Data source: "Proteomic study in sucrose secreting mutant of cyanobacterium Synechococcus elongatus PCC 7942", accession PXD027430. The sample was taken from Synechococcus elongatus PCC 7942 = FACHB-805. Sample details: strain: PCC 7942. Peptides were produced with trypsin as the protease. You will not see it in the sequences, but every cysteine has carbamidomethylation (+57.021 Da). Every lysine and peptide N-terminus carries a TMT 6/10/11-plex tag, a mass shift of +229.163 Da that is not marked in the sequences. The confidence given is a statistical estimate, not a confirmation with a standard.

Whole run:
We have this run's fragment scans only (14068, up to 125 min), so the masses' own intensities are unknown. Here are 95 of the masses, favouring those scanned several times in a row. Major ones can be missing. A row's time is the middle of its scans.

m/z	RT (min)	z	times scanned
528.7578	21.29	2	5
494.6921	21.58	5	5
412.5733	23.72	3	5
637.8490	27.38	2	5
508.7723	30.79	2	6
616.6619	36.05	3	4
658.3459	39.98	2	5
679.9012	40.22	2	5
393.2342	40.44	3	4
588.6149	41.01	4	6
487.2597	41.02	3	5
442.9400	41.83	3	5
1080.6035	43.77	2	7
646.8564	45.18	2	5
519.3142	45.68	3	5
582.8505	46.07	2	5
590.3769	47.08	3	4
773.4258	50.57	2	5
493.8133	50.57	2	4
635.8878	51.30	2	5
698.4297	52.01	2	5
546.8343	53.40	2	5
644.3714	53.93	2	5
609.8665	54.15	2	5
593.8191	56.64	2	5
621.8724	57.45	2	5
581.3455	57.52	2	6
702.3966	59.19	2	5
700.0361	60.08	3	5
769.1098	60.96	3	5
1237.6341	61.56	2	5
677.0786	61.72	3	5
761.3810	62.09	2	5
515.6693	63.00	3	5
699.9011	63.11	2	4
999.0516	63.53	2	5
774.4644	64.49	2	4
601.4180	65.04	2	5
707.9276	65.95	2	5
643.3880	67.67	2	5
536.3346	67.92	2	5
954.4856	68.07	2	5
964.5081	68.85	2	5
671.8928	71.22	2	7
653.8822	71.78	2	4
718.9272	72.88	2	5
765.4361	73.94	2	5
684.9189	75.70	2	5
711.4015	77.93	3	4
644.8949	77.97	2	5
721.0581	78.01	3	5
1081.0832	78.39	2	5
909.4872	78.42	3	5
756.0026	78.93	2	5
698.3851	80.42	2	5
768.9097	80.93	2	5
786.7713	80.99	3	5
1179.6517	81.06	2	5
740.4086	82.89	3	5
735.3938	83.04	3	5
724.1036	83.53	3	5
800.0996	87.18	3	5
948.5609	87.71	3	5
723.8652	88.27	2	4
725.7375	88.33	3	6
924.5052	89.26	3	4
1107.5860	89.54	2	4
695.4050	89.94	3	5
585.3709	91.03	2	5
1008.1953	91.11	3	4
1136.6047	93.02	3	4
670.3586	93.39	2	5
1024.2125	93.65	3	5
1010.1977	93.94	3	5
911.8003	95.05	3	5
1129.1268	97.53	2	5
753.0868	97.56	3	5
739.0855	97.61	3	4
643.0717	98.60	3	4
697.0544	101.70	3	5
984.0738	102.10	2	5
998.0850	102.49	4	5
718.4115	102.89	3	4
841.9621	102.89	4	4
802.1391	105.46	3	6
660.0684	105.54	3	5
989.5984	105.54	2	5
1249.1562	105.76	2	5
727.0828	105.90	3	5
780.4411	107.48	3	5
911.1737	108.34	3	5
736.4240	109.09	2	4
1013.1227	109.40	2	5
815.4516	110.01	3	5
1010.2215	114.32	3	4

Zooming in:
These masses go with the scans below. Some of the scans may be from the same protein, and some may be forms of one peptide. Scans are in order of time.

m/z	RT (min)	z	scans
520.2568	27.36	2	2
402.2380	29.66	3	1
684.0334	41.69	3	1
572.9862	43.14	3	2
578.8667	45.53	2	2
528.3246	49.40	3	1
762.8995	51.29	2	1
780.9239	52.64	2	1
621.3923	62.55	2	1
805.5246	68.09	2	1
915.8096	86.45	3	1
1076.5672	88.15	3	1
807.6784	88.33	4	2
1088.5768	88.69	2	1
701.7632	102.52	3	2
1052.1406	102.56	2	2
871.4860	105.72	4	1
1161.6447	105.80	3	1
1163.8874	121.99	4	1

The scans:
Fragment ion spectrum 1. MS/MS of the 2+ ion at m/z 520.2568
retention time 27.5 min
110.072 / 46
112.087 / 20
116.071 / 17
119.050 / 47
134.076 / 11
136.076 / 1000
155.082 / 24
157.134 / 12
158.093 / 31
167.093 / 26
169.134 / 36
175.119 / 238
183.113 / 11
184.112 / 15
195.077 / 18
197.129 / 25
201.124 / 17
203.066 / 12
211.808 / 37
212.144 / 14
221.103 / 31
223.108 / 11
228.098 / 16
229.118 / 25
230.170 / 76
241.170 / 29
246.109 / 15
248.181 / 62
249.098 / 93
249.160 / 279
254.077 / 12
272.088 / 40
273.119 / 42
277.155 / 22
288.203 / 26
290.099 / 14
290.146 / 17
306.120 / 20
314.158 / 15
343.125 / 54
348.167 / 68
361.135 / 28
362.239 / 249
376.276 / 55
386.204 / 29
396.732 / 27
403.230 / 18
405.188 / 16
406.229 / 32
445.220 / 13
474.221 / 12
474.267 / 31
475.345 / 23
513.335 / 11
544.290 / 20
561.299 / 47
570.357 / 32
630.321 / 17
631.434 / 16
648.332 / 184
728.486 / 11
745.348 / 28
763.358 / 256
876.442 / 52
Fragment assignments: none
Peptide matches: no confident match

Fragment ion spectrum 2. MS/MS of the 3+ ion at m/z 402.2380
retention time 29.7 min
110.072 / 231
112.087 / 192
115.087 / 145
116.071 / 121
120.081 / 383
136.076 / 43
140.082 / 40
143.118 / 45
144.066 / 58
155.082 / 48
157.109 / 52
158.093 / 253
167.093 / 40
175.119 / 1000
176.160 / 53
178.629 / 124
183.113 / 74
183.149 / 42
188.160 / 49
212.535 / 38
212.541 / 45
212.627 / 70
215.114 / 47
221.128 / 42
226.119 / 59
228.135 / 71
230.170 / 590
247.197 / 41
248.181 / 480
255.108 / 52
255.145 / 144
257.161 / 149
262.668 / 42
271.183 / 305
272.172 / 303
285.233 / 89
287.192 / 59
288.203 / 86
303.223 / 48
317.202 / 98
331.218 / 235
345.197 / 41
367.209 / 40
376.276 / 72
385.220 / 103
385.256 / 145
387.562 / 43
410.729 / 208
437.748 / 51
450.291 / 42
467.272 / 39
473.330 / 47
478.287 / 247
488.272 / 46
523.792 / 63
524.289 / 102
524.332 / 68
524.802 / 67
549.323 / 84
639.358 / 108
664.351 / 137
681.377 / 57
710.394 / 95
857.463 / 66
Fragment assignments: 175.119 y1 +R | 272.172 y2 +P | 385.256 y3 +L | 271.183 y4(2+) +R | 437.748 y7(2+) +FAD | 331.218 b1 +T | 478.287 b2 +F | 549.323 b3 +A | 664.351 b4 +D | 410.729 b5(2+) +R | 467.272 b6(2+) +L | 157.109 y1-18 | 158.093 y1-17 | 255.145 y2-17 | 524.332 y4-17 | 262.668 y4-17(2+) | 639.358 y5-17 | 710.394 y6-17 | 857.463 y7-17 | 303.223 a1 | 450.291 a2 | 385.220 int. DRL | 112.087 immonium R-17 | 120.081 immonium F | 230.170 whole tag
Peptide matches: {"TFADRLPR": "99%"}

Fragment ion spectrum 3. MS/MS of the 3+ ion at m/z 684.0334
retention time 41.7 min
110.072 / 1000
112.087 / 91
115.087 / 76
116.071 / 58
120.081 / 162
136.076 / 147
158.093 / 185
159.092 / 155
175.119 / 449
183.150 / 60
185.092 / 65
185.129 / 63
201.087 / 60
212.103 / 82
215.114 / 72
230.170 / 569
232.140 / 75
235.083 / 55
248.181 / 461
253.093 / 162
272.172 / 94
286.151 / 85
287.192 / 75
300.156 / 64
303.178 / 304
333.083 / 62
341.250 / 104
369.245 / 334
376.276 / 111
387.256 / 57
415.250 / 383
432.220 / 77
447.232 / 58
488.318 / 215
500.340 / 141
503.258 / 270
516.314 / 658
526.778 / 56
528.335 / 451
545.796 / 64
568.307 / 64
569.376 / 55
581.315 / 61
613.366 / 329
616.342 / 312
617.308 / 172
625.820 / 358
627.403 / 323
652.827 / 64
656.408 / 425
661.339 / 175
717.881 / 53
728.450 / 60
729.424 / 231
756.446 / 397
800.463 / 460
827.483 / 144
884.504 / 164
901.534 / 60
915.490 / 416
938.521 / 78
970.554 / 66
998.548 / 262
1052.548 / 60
Fragment assignments: 175.119 y1 +R | 232.140 y2 +G | 303.178 y3 +A | 432.220 y4 +E | 503.258 y5 +A | 616.342 y6 +L | 729.424 y7 +L | 800.463 y8 +A | 915.490 y9 +D | 1052.548 y10 +H | 526.778 y10(2+) | 287.192 b1 +G | 415.250 b2 +Q | 528.335 b3 +I | 627.403 b4 +V | 756.446 b5 +E | 827.483 b6 +A | 884.504 b7 +G | 998.548 b8 +N | 568.307 b9(2+) +H | 625.820 b10(2+) +D | 661.339 b11(2+) +A | 717.881 b12(2+) +L | 158.093 y1-17 | 215.114 y2-17 | 286.151 y3-17 | 617.308 b10-17(2+) | 652.827 b11-17(2+) | 387.256 a2 | 500.340 a3 | 728.450 a5 | 970.554 a8 | 185.129 int. AL | 201.087 int. EA | 253.093 int. HD | 300.156 int. VEA | 110.072 immonium H | 112.087 immonium R-17 | 230.170 whole tag
Peptide matches: {"GQIVEAGNHDALLAEAGR": "99%"}

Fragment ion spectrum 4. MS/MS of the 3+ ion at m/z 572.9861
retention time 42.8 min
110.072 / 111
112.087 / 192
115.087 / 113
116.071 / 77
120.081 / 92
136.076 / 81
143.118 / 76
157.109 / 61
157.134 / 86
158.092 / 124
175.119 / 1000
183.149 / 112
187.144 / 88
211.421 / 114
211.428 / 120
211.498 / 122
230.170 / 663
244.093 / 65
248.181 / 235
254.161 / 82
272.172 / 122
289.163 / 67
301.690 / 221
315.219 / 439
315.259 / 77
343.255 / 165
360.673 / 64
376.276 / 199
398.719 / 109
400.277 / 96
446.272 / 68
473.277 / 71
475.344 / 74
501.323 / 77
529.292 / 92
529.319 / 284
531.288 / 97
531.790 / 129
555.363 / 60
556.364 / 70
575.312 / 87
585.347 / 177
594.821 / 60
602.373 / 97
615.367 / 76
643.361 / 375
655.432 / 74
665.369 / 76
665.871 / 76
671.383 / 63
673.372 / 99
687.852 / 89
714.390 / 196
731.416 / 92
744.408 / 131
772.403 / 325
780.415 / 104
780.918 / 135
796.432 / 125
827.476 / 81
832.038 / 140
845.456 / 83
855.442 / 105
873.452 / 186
Fragment assignments: 175.119 y1 +R | 602.373 y5 | 301.690 y5(2+) | 731.416 y6 +E | 473.277 y8(2+) +TI | 594.821 y10(2+) +NE | 687.852 y12(2+) +GE | 343.255 b1 +L | 400.277 b2 +G | 529.319 b3 +E | 643.361 b4 +N | 772.403 b5 +E | 873.452 b6 +T | 157.109 y1-18 | 158.092 y1-17 | 585.347 y5-17 | 714.390 y6-17 | 827.476 y7-17 | 855.442 b6-18 | 315.259 a1 | 501.323 a3 | 615.367 a4 | 744.408 a5 | 845.456 a6 | 244.093 int. EN | 112.087 immonium R-17 | 230.170 whole tag
Peptide matches: {"LGENETIESALRR": "99%"}

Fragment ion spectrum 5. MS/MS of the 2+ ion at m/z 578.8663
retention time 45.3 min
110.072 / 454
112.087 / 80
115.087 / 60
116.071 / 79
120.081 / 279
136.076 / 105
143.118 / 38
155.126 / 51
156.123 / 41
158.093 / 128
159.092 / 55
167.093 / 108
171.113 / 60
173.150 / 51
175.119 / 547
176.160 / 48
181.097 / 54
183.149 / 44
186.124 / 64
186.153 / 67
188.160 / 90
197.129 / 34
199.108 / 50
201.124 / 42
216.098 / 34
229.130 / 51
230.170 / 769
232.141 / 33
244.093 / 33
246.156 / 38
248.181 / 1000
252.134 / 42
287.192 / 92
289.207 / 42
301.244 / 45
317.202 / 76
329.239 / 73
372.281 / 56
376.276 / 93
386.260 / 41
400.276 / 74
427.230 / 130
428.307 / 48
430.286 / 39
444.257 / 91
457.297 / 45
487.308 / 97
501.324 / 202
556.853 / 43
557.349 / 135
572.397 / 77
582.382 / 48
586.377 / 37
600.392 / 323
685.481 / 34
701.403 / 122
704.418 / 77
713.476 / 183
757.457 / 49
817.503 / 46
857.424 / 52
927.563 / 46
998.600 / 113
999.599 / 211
Fragment assignments: 175.119 y1 +R | 246.156 y2 +A | 444.257 y4 +PT | 757.457 y7 +TVI | 287.192 b1 +G | 400.276 b2 +L | 501.324 b3 +T | 600.392 b4 +V | 713.476 b5 +I | 158.093 y1-17 | 229.130 y2-17 | 427.230 y4-17 | 582.382 b4-18 | 372.281 a2 | 572.397 a4 | 685.481 a5 | 112.087 immonium R-17 | 230.170 whole tag
Peptide matches: {"GLTVIPTAR": "99%"}

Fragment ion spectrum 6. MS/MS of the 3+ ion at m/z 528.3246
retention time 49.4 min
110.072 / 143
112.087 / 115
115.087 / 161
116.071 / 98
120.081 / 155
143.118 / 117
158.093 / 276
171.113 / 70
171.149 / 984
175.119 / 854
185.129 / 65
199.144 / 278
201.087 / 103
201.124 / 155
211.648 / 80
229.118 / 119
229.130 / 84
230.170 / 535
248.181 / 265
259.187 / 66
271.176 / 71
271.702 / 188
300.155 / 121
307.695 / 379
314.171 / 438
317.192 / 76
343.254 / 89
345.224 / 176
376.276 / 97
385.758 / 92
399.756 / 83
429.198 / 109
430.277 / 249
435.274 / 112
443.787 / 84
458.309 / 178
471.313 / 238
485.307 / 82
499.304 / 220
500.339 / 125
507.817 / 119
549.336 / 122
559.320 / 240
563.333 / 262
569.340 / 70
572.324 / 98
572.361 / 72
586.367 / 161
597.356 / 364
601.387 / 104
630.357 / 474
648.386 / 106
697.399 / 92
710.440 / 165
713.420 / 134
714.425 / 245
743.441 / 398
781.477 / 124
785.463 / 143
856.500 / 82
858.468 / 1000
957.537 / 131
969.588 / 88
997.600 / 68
Fragment assignments: 175.119 y1 +R | 345.224 y3 +GL | 458.309 y4 +L | 586.367 y5 +Q | 714.425 y6 +Q | 785.463 y7 +A | 856.500 y8 +A | 969.588 y9 +L | 343.254 b1 +I | 307.695 b3(2+) +RD | 399.756 b5(2+) +LA | 435.274 b6(2+) +A | 997.600 b7 +Q | 499.304 b7(2+) | 563.333 b8(2+) +Q | 648.386 b10(2+) +LG | 158.093 y1-17 | 271.176 y2-17 | 569.340 y5-17 | 697.399 y6-17 | 597.356 b3-17 | 710.440 b4-17 | 781.477 b5-17 | 300.155 int. DLA | 112.087 immonium R-17 | 230.170 whole tag
Peptide matches: {"IRDLAAQQLGLR": "99%"}

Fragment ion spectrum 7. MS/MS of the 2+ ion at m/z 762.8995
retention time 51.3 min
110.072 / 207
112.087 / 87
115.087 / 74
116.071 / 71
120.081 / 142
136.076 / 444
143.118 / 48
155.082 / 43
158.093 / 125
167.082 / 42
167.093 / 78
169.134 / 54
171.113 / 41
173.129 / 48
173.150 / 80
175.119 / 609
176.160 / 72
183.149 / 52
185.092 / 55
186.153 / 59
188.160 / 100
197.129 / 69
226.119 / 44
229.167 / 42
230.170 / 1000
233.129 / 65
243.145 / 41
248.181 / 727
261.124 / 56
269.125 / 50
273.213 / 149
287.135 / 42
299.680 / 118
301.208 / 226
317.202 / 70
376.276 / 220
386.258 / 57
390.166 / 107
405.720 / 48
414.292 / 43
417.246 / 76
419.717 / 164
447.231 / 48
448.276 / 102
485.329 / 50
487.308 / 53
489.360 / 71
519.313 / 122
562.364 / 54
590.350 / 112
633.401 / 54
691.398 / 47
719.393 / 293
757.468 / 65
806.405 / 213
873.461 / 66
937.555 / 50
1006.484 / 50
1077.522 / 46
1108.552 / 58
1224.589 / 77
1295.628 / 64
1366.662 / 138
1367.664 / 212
Fragment assignments: 175.119 y1 +R | 417.246 y3 +IE | 806.405 y6 +PYE | 1006.484 y8 +AE | 1077.522 y9 +A | 1224.589 y10 +F | 301.208 b1 +A | 448.276 b2 +F | 519.313 b3 +A | 590.350 b4 +A | 719.393 b5 +E | 1108.552 b8 +PYE | 158.093 y1-17 | 287.135 y2-17 | 273.213 a1 | 691.398 a5 | 390.166 int. EPY | 112.087 immonium R-17 | 120.081 immonium F | 136.076 immonium Y | 230.170 whole tag
Peptide matches: {"AFAAEPYEIER": "99%"}

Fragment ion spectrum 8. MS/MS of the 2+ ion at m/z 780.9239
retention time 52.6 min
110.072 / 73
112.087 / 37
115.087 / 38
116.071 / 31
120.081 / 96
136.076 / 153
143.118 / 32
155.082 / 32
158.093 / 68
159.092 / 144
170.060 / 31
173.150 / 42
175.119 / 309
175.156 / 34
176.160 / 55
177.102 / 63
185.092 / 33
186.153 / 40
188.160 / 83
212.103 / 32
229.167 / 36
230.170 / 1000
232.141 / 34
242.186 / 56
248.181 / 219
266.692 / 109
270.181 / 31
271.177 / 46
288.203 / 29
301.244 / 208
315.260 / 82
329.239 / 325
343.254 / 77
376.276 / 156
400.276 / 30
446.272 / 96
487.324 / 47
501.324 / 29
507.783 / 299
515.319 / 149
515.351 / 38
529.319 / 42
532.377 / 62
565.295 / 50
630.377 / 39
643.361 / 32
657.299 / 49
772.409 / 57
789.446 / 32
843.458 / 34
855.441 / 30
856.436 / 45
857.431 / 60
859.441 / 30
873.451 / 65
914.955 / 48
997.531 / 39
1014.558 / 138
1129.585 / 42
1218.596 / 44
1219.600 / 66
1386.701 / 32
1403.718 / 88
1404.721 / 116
Relative to scan 4, the neutral mass is about 156.10 Da lighter. Recurring here: scan 4's b1, b2, b3, b4, b5, b6 and y1. Shifted by that mass: scan 4's y5 to 446.272 (y4 here).
Fragment assignments: 175.119 y1 +R | 288.203 y2 +L | 446.272 y4 +SA | 789.446 y7 +TIE | 1218.596 y11 | 343.254 b1 +L | 400.276 b2 +G | 529.319 b3 +E | 643.361 b4 +N | 772.409 b5 +E | 873.451 b6 +T | 158.093 y1-17 | 271.177 y2-17 | 855.441 b6-18 | 315.260 a1 | 501.324 a3 | 112.087 immonium R-17 | 230.170 whole tag
Peptide matches: {"LGENETIESALR": "99%"}

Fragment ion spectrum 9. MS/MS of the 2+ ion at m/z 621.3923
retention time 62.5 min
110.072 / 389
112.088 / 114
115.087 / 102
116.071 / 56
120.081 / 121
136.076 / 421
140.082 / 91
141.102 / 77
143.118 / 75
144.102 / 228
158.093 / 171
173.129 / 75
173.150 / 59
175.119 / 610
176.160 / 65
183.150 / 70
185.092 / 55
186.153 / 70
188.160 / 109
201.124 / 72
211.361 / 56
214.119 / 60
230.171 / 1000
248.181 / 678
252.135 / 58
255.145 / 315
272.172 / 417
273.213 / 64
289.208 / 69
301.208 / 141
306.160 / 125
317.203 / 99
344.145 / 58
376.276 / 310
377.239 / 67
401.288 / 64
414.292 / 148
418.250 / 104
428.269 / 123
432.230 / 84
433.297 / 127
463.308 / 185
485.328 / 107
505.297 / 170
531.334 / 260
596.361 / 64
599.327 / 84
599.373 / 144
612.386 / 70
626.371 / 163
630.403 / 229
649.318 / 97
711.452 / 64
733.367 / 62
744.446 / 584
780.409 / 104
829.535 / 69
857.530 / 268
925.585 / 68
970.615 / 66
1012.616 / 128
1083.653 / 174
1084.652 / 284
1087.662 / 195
Fragment assignments: 175.119 y1 +R | 272.172 y2 +P | 612.386 y5 +NLI | 711.452 y6 +V | 925.585 y8 +TL | 317.203 b1 +S | 418.250 b2 +T | 531.334 b3 +L | 630.403 b4 +V | 744.446 b5 +N | 857.530 b6 +L | 970.615 b7 +I | 158.093 y1-17 | 255.145 y2-17 | 289.208 a1 | 829.535 a6 | 112.088 immonium R-17 | 230.171 whole tag
Peptide matches: {"STLVNLIPR": "99%"}

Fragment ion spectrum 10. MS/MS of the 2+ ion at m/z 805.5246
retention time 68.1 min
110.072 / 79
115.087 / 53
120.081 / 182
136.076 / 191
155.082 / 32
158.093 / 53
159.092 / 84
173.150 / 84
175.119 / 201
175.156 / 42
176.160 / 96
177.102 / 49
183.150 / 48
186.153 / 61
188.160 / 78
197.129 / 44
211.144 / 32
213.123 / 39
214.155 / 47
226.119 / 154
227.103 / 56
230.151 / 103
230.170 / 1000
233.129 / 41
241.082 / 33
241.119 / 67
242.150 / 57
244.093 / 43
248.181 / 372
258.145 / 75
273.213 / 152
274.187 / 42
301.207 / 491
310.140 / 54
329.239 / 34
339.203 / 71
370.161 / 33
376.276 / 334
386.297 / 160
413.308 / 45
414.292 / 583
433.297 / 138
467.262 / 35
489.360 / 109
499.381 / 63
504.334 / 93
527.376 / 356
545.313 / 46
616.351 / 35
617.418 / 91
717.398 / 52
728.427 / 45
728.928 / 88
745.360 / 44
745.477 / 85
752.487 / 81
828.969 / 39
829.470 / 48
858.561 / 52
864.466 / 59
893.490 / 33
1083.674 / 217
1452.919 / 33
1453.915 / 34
Fragment assignments: 376.276 y1 +K | 489.360 y2 +L | 617.418 y3 +Q | 745.477 y4 +Q | 858.561 y5 +I | 1083.674 y7 +PQ | 301.207 b1 +A | 414.292 b2 +I | 527.376 b3 +L | 752.487 b5 +PQ | 273.213 a1 | 386.297 a2 | 499.381 a3 | 339.203 int. LPQ | 467.262 int. PQIQ | 230.170 whole tag
Peptide matches: {"AILPQIQQLK": "99%"}

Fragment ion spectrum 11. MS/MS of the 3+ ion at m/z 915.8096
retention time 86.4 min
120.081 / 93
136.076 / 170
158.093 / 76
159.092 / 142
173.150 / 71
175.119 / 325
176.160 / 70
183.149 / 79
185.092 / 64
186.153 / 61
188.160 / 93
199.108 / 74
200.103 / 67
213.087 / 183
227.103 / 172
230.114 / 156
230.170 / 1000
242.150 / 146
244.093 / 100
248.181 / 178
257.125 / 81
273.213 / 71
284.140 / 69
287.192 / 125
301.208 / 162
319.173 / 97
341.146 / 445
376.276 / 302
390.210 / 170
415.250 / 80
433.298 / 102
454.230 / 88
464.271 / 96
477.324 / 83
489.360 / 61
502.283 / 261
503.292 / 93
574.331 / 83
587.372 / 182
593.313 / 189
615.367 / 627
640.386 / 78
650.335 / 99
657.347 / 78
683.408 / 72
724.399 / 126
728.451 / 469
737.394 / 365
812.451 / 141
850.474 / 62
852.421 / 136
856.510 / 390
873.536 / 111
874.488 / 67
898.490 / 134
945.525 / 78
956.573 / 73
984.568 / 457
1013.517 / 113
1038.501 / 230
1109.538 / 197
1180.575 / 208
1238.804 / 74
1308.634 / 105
Fragment assignments: 175.119 y1 +R | 319.173 y3 +GS | 390.210 y4 +A | 503.292 y5 +I | 574.331 y6 +A | 737.394 y7 +Y | 852.421 y8 +D | 1038.501 y9 +W | 1109.538 y10 +A | 1180.575 y11 +A | 1308.634 y12 +Q | 287.192 b1 +G | 415.250 b2 +Q | 502.283 b3 +S | 615.367 b4 +I | 728.451 b5 +I | 856.510 b6 +Q | 984.568 b7 +Q | 158.093 y1-17 | 587.372 a4 | 956.573 a7 | 185.092 int. PD-28 | 200.103 int. QA | 213.087 int. PD | 242.150 int. IQ | 244.093 int. DQ | 257.125 int. QQ | 341.146 int. QPD | 454.230 int. PDQL | 136.076 immonium Y | 159.092 immonium W | 230.170 whole tag
Peptide matches: {"GQSIIQQPDQLQAAWDYAIAGSR": "99%"}

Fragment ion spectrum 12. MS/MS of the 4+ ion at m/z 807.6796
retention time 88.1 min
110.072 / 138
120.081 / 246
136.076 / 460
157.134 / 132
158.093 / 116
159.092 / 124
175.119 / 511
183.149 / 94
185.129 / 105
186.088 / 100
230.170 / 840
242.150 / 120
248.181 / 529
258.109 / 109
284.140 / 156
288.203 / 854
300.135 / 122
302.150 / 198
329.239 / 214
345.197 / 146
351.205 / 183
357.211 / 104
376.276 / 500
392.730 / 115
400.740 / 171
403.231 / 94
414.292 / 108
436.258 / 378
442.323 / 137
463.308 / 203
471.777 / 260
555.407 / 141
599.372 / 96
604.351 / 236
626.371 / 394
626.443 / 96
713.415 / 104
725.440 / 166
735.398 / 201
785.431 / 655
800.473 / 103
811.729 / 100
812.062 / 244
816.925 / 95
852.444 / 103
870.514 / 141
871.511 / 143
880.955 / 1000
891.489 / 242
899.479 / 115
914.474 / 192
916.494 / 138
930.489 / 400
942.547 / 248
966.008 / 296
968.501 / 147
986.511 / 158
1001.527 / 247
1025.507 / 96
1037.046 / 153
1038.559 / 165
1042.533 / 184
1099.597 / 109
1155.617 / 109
Fragment assignments: 175.119 y1 +R | 288.203 y2 +L | 403.231 y3 +D | 785.431 y6 +PWV | 914.474 y7 +E | 1042.533 y8 +Q | 1155.617 y9 +L | 329.239 b1 +V | 442.323 b2 +I | 555.407 b3 +L | 626.443 b4 +A | 870.514 b6 +ED | 735.398 b12(2+) | 816.925 b13(2+) +Y | 852.444 b14(2+) +A | 880.955 b15(2+) +G | 930.489 b16(2+) +V | 966.008 b17(2+) +A | 1001.527 b18(2+) +A | 1037.046 b19(2+) +A | 158.093 y1-17 | 1025.507 y8-17 | 157.134 int. LA-28 | 185.129 int. LA | 242.150 int. LQ | 258.109 int. QE | 284.140 int. PW | 136.076 immonium Y | 159.092 immonium W | 230.170 whole tag
Peptide matches: {"VILAEDSGDRPSYAGVAAALQEPWVDLR": "99%"}
Likely co-fragmented peptide: TTTAPVAALAEQFGVSVSTVSR (3+, m/z 807.78): 604.351 b4 | 800.473 b6 | 871.511 b7 | 891.489 y9 | 942.547 b8 | 1038.559 y10

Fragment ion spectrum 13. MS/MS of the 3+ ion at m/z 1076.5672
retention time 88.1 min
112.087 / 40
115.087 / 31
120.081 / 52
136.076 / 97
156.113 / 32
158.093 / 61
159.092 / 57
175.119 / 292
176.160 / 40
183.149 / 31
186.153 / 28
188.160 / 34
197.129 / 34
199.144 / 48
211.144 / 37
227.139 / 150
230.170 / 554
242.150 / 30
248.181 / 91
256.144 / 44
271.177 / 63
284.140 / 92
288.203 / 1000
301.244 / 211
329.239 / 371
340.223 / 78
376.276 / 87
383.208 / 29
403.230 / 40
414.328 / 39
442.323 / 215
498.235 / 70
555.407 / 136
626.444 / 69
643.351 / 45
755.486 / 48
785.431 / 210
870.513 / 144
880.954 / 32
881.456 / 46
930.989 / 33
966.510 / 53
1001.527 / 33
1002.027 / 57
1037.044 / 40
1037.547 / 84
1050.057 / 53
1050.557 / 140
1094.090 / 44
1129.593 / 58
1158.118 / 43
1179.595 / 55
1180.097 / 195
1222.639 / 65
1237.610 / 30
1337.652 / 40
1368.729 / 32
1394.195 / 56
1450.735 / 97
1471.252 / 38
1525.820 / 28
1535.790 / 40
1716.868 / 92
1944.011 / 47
The same neutral mass as scan 12, in a different charge state and at about the same time. Recurring here: scan 12's b6, b15(2+), b18(2+), b19(2+), y1, y2, y3 and y6.
Fragment assignments: 175.119 y1 +R | 288.203 y2 +L | 403.230 y3 +D | 785.431 y6 +PWV | 1368.729 y12 | 1050.057 y19(2+) | 1179.595 y22(2+) +SGD | 329.239 b1 +V | 442.323 b2 +I | 555.407 b3 +L | 626.444 b4 +A | 755.486 b5 +E | 870.513 b6 +D | 1129.593 b9 +SGD | 643.351 b10(2+) +R | 880.954 b15(2+) | 1001.527 b18(2+) +VAA | 1037.044 b19(2+) +A | 158.093 y1-17 | 271.177 y2-17 | 301.244 a1 | 414.328 a2 | 242.150 int. LQ | 256.144 int. PW-28 | 284.140 int. PW | 383.208 int. PWV | 498.235 int. PWVD | 112.087 immonium R-17 | 136.076 immonium Y | 159.092 immonium W | 230.170 whole tag | 881.456 b15(2+) isotope | 1002.027 b18(2+) isotope | 1037.547 b19(2+) isotope
Peptide matches: {"VILAEDSGDRPSYAGVAAALQEPWVDLR": "99%"}

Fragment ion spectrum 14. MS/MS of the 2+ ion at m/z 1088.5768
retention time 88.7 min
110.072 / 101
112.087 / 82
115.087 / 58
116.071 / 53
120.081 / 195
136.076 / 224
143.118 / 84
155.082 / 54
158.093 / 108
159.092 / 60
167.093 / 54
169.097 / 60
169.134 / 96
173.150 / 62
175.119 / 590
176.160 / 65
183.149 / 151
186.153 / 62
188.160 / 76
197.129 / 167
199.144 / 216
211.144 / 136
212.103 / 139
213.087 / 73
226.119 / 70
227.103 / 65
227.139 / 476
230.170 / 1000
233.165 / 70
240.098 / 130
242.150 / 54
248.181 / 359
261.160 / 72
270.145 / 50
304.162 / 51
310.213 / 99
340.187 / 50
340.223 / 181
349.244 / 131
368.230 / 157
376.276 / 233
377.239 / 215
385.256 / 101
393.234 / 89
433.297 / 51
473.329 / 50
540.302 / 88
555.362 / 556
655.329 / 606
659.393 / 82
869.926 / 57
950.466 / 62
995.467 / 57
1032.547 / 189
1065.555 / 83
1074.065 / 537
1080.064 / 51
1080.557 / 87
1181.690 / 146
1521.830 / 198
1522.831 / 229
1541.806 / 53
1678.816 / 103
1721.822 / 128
Fragment assignments: 175.119 y1 +R | 385.256 y3 +PI | 555.362 y5 +GI | 1181.690 y11 | 1521.830 y14 +PQD | 377.239 b1 +F | 540.302 b2 +Y | 655.329 b3 +D | 995.467 b6 +PQD | 1678.816 b13 | 158.093 y1-17 | 368.230 y3-17 | 349.244 a1 | 1080.064 precursor-17(2+) | 112.087 immonium R-17 | 120.081 immonium F | 136.076 immonium Y | 230.170 whole tag | 1080.557 precursor-17(2+) isotope | 1522.831 y14 isotope
Peptide matches: {"FYDPQDGEILVDGIPIR": "99%"}

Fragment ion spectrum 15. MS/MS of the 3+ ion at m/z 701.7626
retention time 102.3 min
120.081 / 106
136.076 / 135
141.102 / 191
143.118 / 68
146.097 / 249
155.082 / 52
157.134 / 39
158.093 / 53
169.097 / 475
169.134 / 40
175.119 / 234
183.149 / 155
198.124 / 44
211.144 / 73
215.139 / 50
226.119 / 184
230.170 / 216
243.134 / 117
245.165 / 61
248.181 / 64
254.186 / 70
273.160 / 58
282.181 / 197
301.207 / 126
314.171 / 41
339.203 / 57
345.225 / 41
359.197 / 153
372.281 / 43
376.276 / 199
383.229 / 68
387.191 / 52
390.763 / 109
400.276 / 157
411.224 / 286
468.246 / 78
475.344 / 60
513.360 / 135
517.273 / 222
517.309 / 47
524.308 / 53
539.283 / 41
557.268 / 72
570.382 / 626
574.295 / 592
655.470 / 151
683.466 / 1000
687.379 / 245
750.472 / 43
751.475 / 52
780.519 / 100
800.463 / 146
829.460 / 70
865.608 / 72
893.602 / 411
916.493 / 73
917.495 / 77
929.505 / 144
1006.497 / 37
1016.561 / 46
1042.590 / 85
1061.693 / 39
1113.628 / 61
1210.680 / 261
Fragment assignments: 175.119 y1 +R | 517.273 y5 | 574.295 y6 +G | 687.379 y7 +L | 800.463 y8 +L | 929.505 y9 +E | 1042.590 y10 +I | 1113.628 y11 +A | 1210.680 y12 +P | 301.207 b1 +A | 400.276 b2 +V | 513.360 b3 +L | 570.382 b4 +G | 683.466 b5 +L | 780.519 b6 +P | 893.602 b7 +I | 1061.693 b9 +PA | 158.093 y1-17 | 557.268 y6-17 | 372.281 a2 | 655.470 a5 | 865.608 a7 | 141.102 int. PA-28 | 155.082 int. GP | 169.097 int. PA | 183.149 int. LP-28 | 211.144 int. LP | 215.139 int. IE-28 | 243.134 int. IE | 282.181 int. IPA | 314.171 int. AIE | 411.224 int. PAIE | 524.308 int. PAIEL | 230.170 whole tag
Peptide matches: {"AVLGLPIPAIELLGPSASR": "99%"}

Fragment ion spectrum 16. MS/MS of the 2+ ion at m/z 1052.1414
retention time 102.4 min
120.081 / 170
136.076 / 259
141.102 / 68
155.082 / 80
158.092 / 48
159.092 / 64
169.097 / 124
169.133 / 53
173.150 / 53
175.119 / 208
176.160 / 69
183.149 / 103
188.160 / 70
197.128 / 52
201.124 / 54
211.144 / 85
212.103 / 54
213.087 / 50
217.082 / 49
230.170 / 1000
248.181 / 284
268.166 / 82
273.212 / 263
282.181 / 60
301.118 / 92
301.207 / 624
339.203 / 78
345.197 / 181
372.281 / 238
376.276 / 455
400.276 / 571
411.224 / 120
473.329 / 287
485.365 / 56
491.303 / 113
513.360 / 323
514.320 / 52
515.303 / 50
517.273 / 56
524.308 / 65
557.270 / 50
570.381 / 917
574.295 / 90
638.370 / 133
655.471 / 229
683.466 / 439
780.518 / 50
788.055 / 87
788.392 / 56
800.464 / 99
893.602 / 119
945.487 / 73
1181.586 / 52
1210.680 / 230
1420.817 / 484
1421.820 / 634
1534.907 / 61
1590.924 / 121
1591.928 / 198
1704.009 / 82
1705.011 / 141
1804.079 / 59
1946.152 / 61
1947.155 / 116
Same neutral mass as scan 15, at another charge and at about the same time. The peaks in common include that scan's b5, b6, b7, y1, y5, y6, y8 and y12.
Fragment assignments: 175.119 y1 +R | 517.273 y5 | 574.295 y6 +G | 800.464 y8 +LL | 1210.680 y12 | 1420.817 y14 +PI | 1590.924 y16 +GL | 1704.009 y17 +L | 301.207 b1 +A | 400.276 b2 +V | 513.360 b3 +L | 570.381 b4 +G | 683.466 b5 +L | 780.518 b6 +P | 893.602 b7 +I | 158.092 y1-17 | 557.270 y6-17 | 273.212 a1 | 372.281 a2 | 485.365 a3 | 655.471 a5 | 141.102 int. PA-28 | 155.082 int. GP | 169.097 int. PA | 183.149 int. LP-28 | 211.144 int. LP | 268.166 int. GLP | 282.181 int. IPA | 411.224 int. PAIE | 524.308 int. PAIEL | 230.170 whole tag | 1421.820 y14 isotope | 1591.928 y16 isotope | 1705.011 y17 isotope
Peptide matches: {"AVLGLPIPAIELLGPSASR": "99%"}

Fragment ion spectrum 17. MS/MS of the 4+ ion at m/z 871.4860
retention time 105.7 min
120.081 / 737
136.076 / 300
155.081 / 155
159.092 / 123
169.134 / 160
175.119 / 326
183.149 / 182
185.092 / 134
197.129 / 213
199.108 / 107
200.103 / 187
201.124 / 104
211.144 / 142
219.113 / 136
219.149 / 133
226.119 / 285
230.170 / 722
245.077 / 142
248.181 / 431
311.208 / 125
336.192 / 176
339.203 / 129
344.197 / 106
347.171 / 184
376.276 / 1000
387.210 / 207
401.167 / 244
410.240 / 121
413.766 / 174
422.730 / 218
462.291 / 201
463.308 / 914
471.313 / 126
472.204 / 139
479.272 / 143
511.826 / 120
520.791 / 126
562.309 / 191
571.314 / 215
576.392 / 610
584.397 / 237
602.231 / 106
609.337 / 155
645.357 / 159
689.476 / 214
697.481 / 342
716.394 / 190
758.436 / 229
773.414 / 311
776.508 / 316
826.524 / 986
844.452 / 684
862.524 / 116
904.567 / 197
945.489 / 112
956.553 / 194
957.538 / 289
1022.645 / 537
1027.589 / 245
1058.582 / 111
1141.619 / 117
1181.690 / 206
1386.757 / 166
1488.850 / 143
Fragment assignments: 376.276 y1 +K | 463.308 y2 +S | 576.392 y3 +L | 689.476 y4 +L | 776.508 y5 +S | 904.567 y6 +Q | 1488.850 y12 | 645.357 b4 | 716.394 b5 +A | 773.414 b6 +G | 844.452 b7 +A | 957.538 b8 +L | 1058.582 b9 +T | 1386.757 b12 +TLN | 1141.619 b10-18 | 200.103 int. AAG | 226.119 int. PGA | 339.203 int. PGAI | 401.167 int. PTSD | 410.240 int. PGAIA | 472.204 int. PTSDA | 159.092 immonium W | 230.170 whole tag
Peptide matches: {"WASAAGALTTLNPGAIAAQPTSDAIQSLLSK": "90%"}

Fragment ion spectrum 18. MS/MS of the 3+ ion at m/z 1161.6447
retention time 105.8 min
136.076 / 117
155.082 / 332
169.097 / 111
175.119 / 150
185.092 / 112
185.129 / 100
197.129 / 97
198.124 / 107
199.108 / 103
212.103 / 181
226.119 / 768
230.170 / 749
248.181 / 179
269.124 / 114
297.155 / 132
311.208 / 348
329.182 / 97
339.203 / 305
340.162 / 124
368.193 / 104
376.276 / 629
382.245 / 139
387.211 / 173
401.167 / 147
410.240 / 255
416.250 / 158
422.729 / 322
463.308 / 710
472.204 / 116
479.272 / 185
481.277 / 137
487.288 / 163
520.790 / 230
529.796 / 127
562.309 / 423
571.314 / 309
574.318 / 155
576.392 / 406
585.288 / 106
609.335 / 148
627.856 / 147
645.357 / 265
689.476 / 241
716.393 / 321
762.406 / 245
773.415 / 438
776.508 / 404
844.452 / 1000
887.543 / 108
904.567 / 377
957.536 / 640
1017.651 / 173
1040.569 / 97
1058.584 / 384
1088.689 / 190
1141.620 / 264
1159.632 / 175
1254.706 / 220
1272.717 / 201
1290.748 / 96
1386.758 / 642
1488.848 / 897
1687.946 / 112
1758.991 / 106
The same neutral mass as scan 17, at another charge and at about the same time. Shared peaks include scan 17's b12, y1, y2, y3, y4, y5, y6 and y12.
Fragment assignments: 376.276 y1 +K | 463.308 y2 +S | 576.392 y3 +L | 689.476 y4 +L | 776.508 y5 +S | 904.567 y6 +Q | 1017.651 y7 +I | 1088.689 y8 +A | 1290.748 y10 +SD | 1488.848 y12 +PT | 1687.946 y14 +AQ | 1758.991 y15 +A | 416.250 b1 +W | 487.288 b2 +A | 574.318 b3 +S | 645.357 b4 +A | 716.393 b5 +A | 773.415 b6 +G | 844.452 b7 +A | 957.536 b8 +L | 1058.584 b9 +T | 1159.632 b10 +T | 1272.717 b11 +L | 1386.758 b12 +N | 887.543 y6-17 | 1040.569 b9-18 | 1141.620 b10-18 | 1254.706 b11-18 | 155.082 int. PG | 185.129 int. AL | 198.124 int. QP-28 | 199.108 int. PT | 212.103 int. NP | 226.119 int. QP | 269.124 int. NPG | 297.155 int. AQP | 329.182 int. TLN | 339.203 int. PGAI | 340.162 int. NPGA | 368.193 int. AAQP | 401.167 int. PTSD | 410.240 int. PGAIA | 472.204 int. PTSDA | 481.277 int. PGAIAA | 585.288 int. PTSDAI | 230.170 whole tag
Peptide matches: {"WASAAGALTTLNPGAIAAQPTSDAIQSLLSK": "99%"}

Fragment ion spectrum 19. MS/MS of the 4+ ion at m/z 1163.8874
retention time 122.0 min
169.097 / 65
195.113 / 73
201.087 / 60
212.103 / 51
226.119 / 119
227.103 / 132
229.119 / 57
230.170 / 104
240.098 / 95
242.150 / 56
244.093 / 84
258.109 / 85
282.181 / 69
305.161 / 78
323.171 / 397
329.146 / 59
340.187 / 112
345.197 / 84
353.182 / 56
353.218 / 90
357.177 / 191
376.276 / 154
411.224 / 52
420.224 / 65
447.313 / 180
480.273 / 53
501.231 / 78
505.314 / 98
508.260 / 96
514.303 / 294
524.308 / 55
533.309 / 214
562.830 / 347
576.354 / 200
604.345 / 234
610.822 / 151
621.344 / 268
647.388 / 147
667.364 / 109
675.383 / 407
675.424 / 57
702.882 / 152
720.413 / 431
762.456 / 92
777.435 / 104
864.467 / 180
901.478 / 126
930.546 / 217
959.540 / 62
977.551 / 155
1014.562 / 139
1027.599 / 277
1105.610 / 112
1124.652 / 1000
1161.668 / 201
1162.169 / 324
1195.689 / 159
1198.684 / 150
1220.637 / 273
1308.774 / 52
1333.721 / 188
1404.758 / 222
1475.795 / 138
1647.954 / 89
Fragment assignments: 376.276 y1 +K | 447.313 y2 +A | 576.354 y3 +E | 675.424 y4 +V | 762.456 y5 +S | 930.546 y7 +PA | 1027.599 y8 +P | 514.303 y8(2+) | 1124.652 y9 +P | 562.830 y9(2+) | 1195.689 y10 +A | 1308.774 y11 +I | 1647.954 y14 +PEI | 1161.668 y21(2+) | 345.197 b1 +D | 508.260 b2 +Y | 621.344 b3 +L | 720.413 b4 +V | 777.435 b5 +G | 864.467 b6 +S | 977.551 b7 +L | 1105.610 b8 +Q | 1220.637 b9 +D | 1333.721 b10 +L | 1404.758 b11 +A | 1475.795 b12 +A | 959.540 b7-18 | 169.097 int. AP | 195.113 int. PP | 201.087 int. AE | 226.119 int. PQ | 227.103 int. PE | 229.119 int. DL | 240.098 int. EQ-18 | 242.150 int. LQ | 244.093 int. QD | 258.109 int. EQ | 282.181 int. PIA | 323.171 int. PPQ | 329.146 int. AEQ | 340.187 int. PEI | 353.182 int. PPAS | 353.218 int. PIAA | 357.177 int. LQD | 411.224 int. APEI | 420.224 int. PPQP | 524.308 int. PEIIA | 533.309 int. PPQPI | 604.345 int. PPQPIA | 230.170 whole tag | 1162.169 y21(2+) isotope
Peptide matches: {"DYLVGSLQDLAASAEQLDLVPPQPIAAPEIIAPPPASVEAK": "90%"}

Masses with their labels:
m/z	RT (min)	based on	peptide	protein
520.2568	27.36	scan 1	unknown	-
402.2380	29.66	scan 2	TFADRLPR	purT
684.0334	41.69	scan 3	GQIVEAGNHDALLAEAGR	ATPase (Q31S55)
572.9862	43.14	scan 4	LGENETIESALRR	rpsU
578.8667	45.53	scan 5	GLTVIPTAR	purT
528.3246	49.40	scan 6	IRDLAAQQLGLR	purT
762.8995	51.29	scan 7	AFAAEPYEIER	ATPase (Q31S55)
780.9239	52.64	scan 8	LGENETIESALR	rpsU
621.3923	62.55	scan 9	STLVNLIPR	ATPase (Q31S55)
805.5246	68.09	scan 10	AILPQIQQLK	Fructokinase (Q31S21)
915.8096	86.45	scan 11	GQSIIQQPDQLQAAWDYAIAGSR	purT
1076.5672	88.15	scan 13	VILAEDSGDRPSYAGVAAALQEPWVDLR	purT
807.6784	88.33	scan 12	VILAEDSGDRPSYAGVAAALQEPWVDLR	purT
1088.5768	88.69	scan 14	FYDPQDGEILVDGIPIR	ATPase (Q31S55)
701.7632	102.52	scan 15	AVLGLPIPAIELLGPSASR	purT
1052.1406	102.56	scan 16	AVLGLPIPAIELLGPSASR	purT
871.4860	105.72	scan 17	WASAAGALTTLNPGAIAAQPTSDAIQSLLSK	Fructokinase (Q31S21)
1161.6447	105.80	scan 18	WASAAGALTTLNPGAIAAQPTSDAIQSLLSK	Fructokinase (Q31S21)
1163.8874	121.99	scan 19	DYLVGSLQDLAASAEQLDLVPPQPIAAPEIIAPPPASVEAK	-

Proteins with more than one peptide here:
- Scans 2, 5, 6, 11, 12, 13, 15 and 16: 6 peptides of Formate-dependent phosphoribosylglycinamide formyltransferase (purT, Q31QP9). These scans cover residues 2-9, 94-102, 113-124, 160-182 and 303-349 of its 391 residues.
- Scans 3, 7, 9 and 14: 4 peptides of ATPase (Synpcc7942_0082, Q31S55). These scans cover residues 218-228, 384-409 and 554-571 of its 582 residues.
- Scans 4 and 8: 2 peptides of Small ribosomal subunit protein bS21 (rpsU, Q31MB5). These scans cover residues 6-18 of its 57 residues.
- Scans 10, 17 and 18: 2 peptides of Fructokinase (Synpcc7942_0116, Q31S21). These scans cover residues 192-201 and 293-323 of its 324 residues.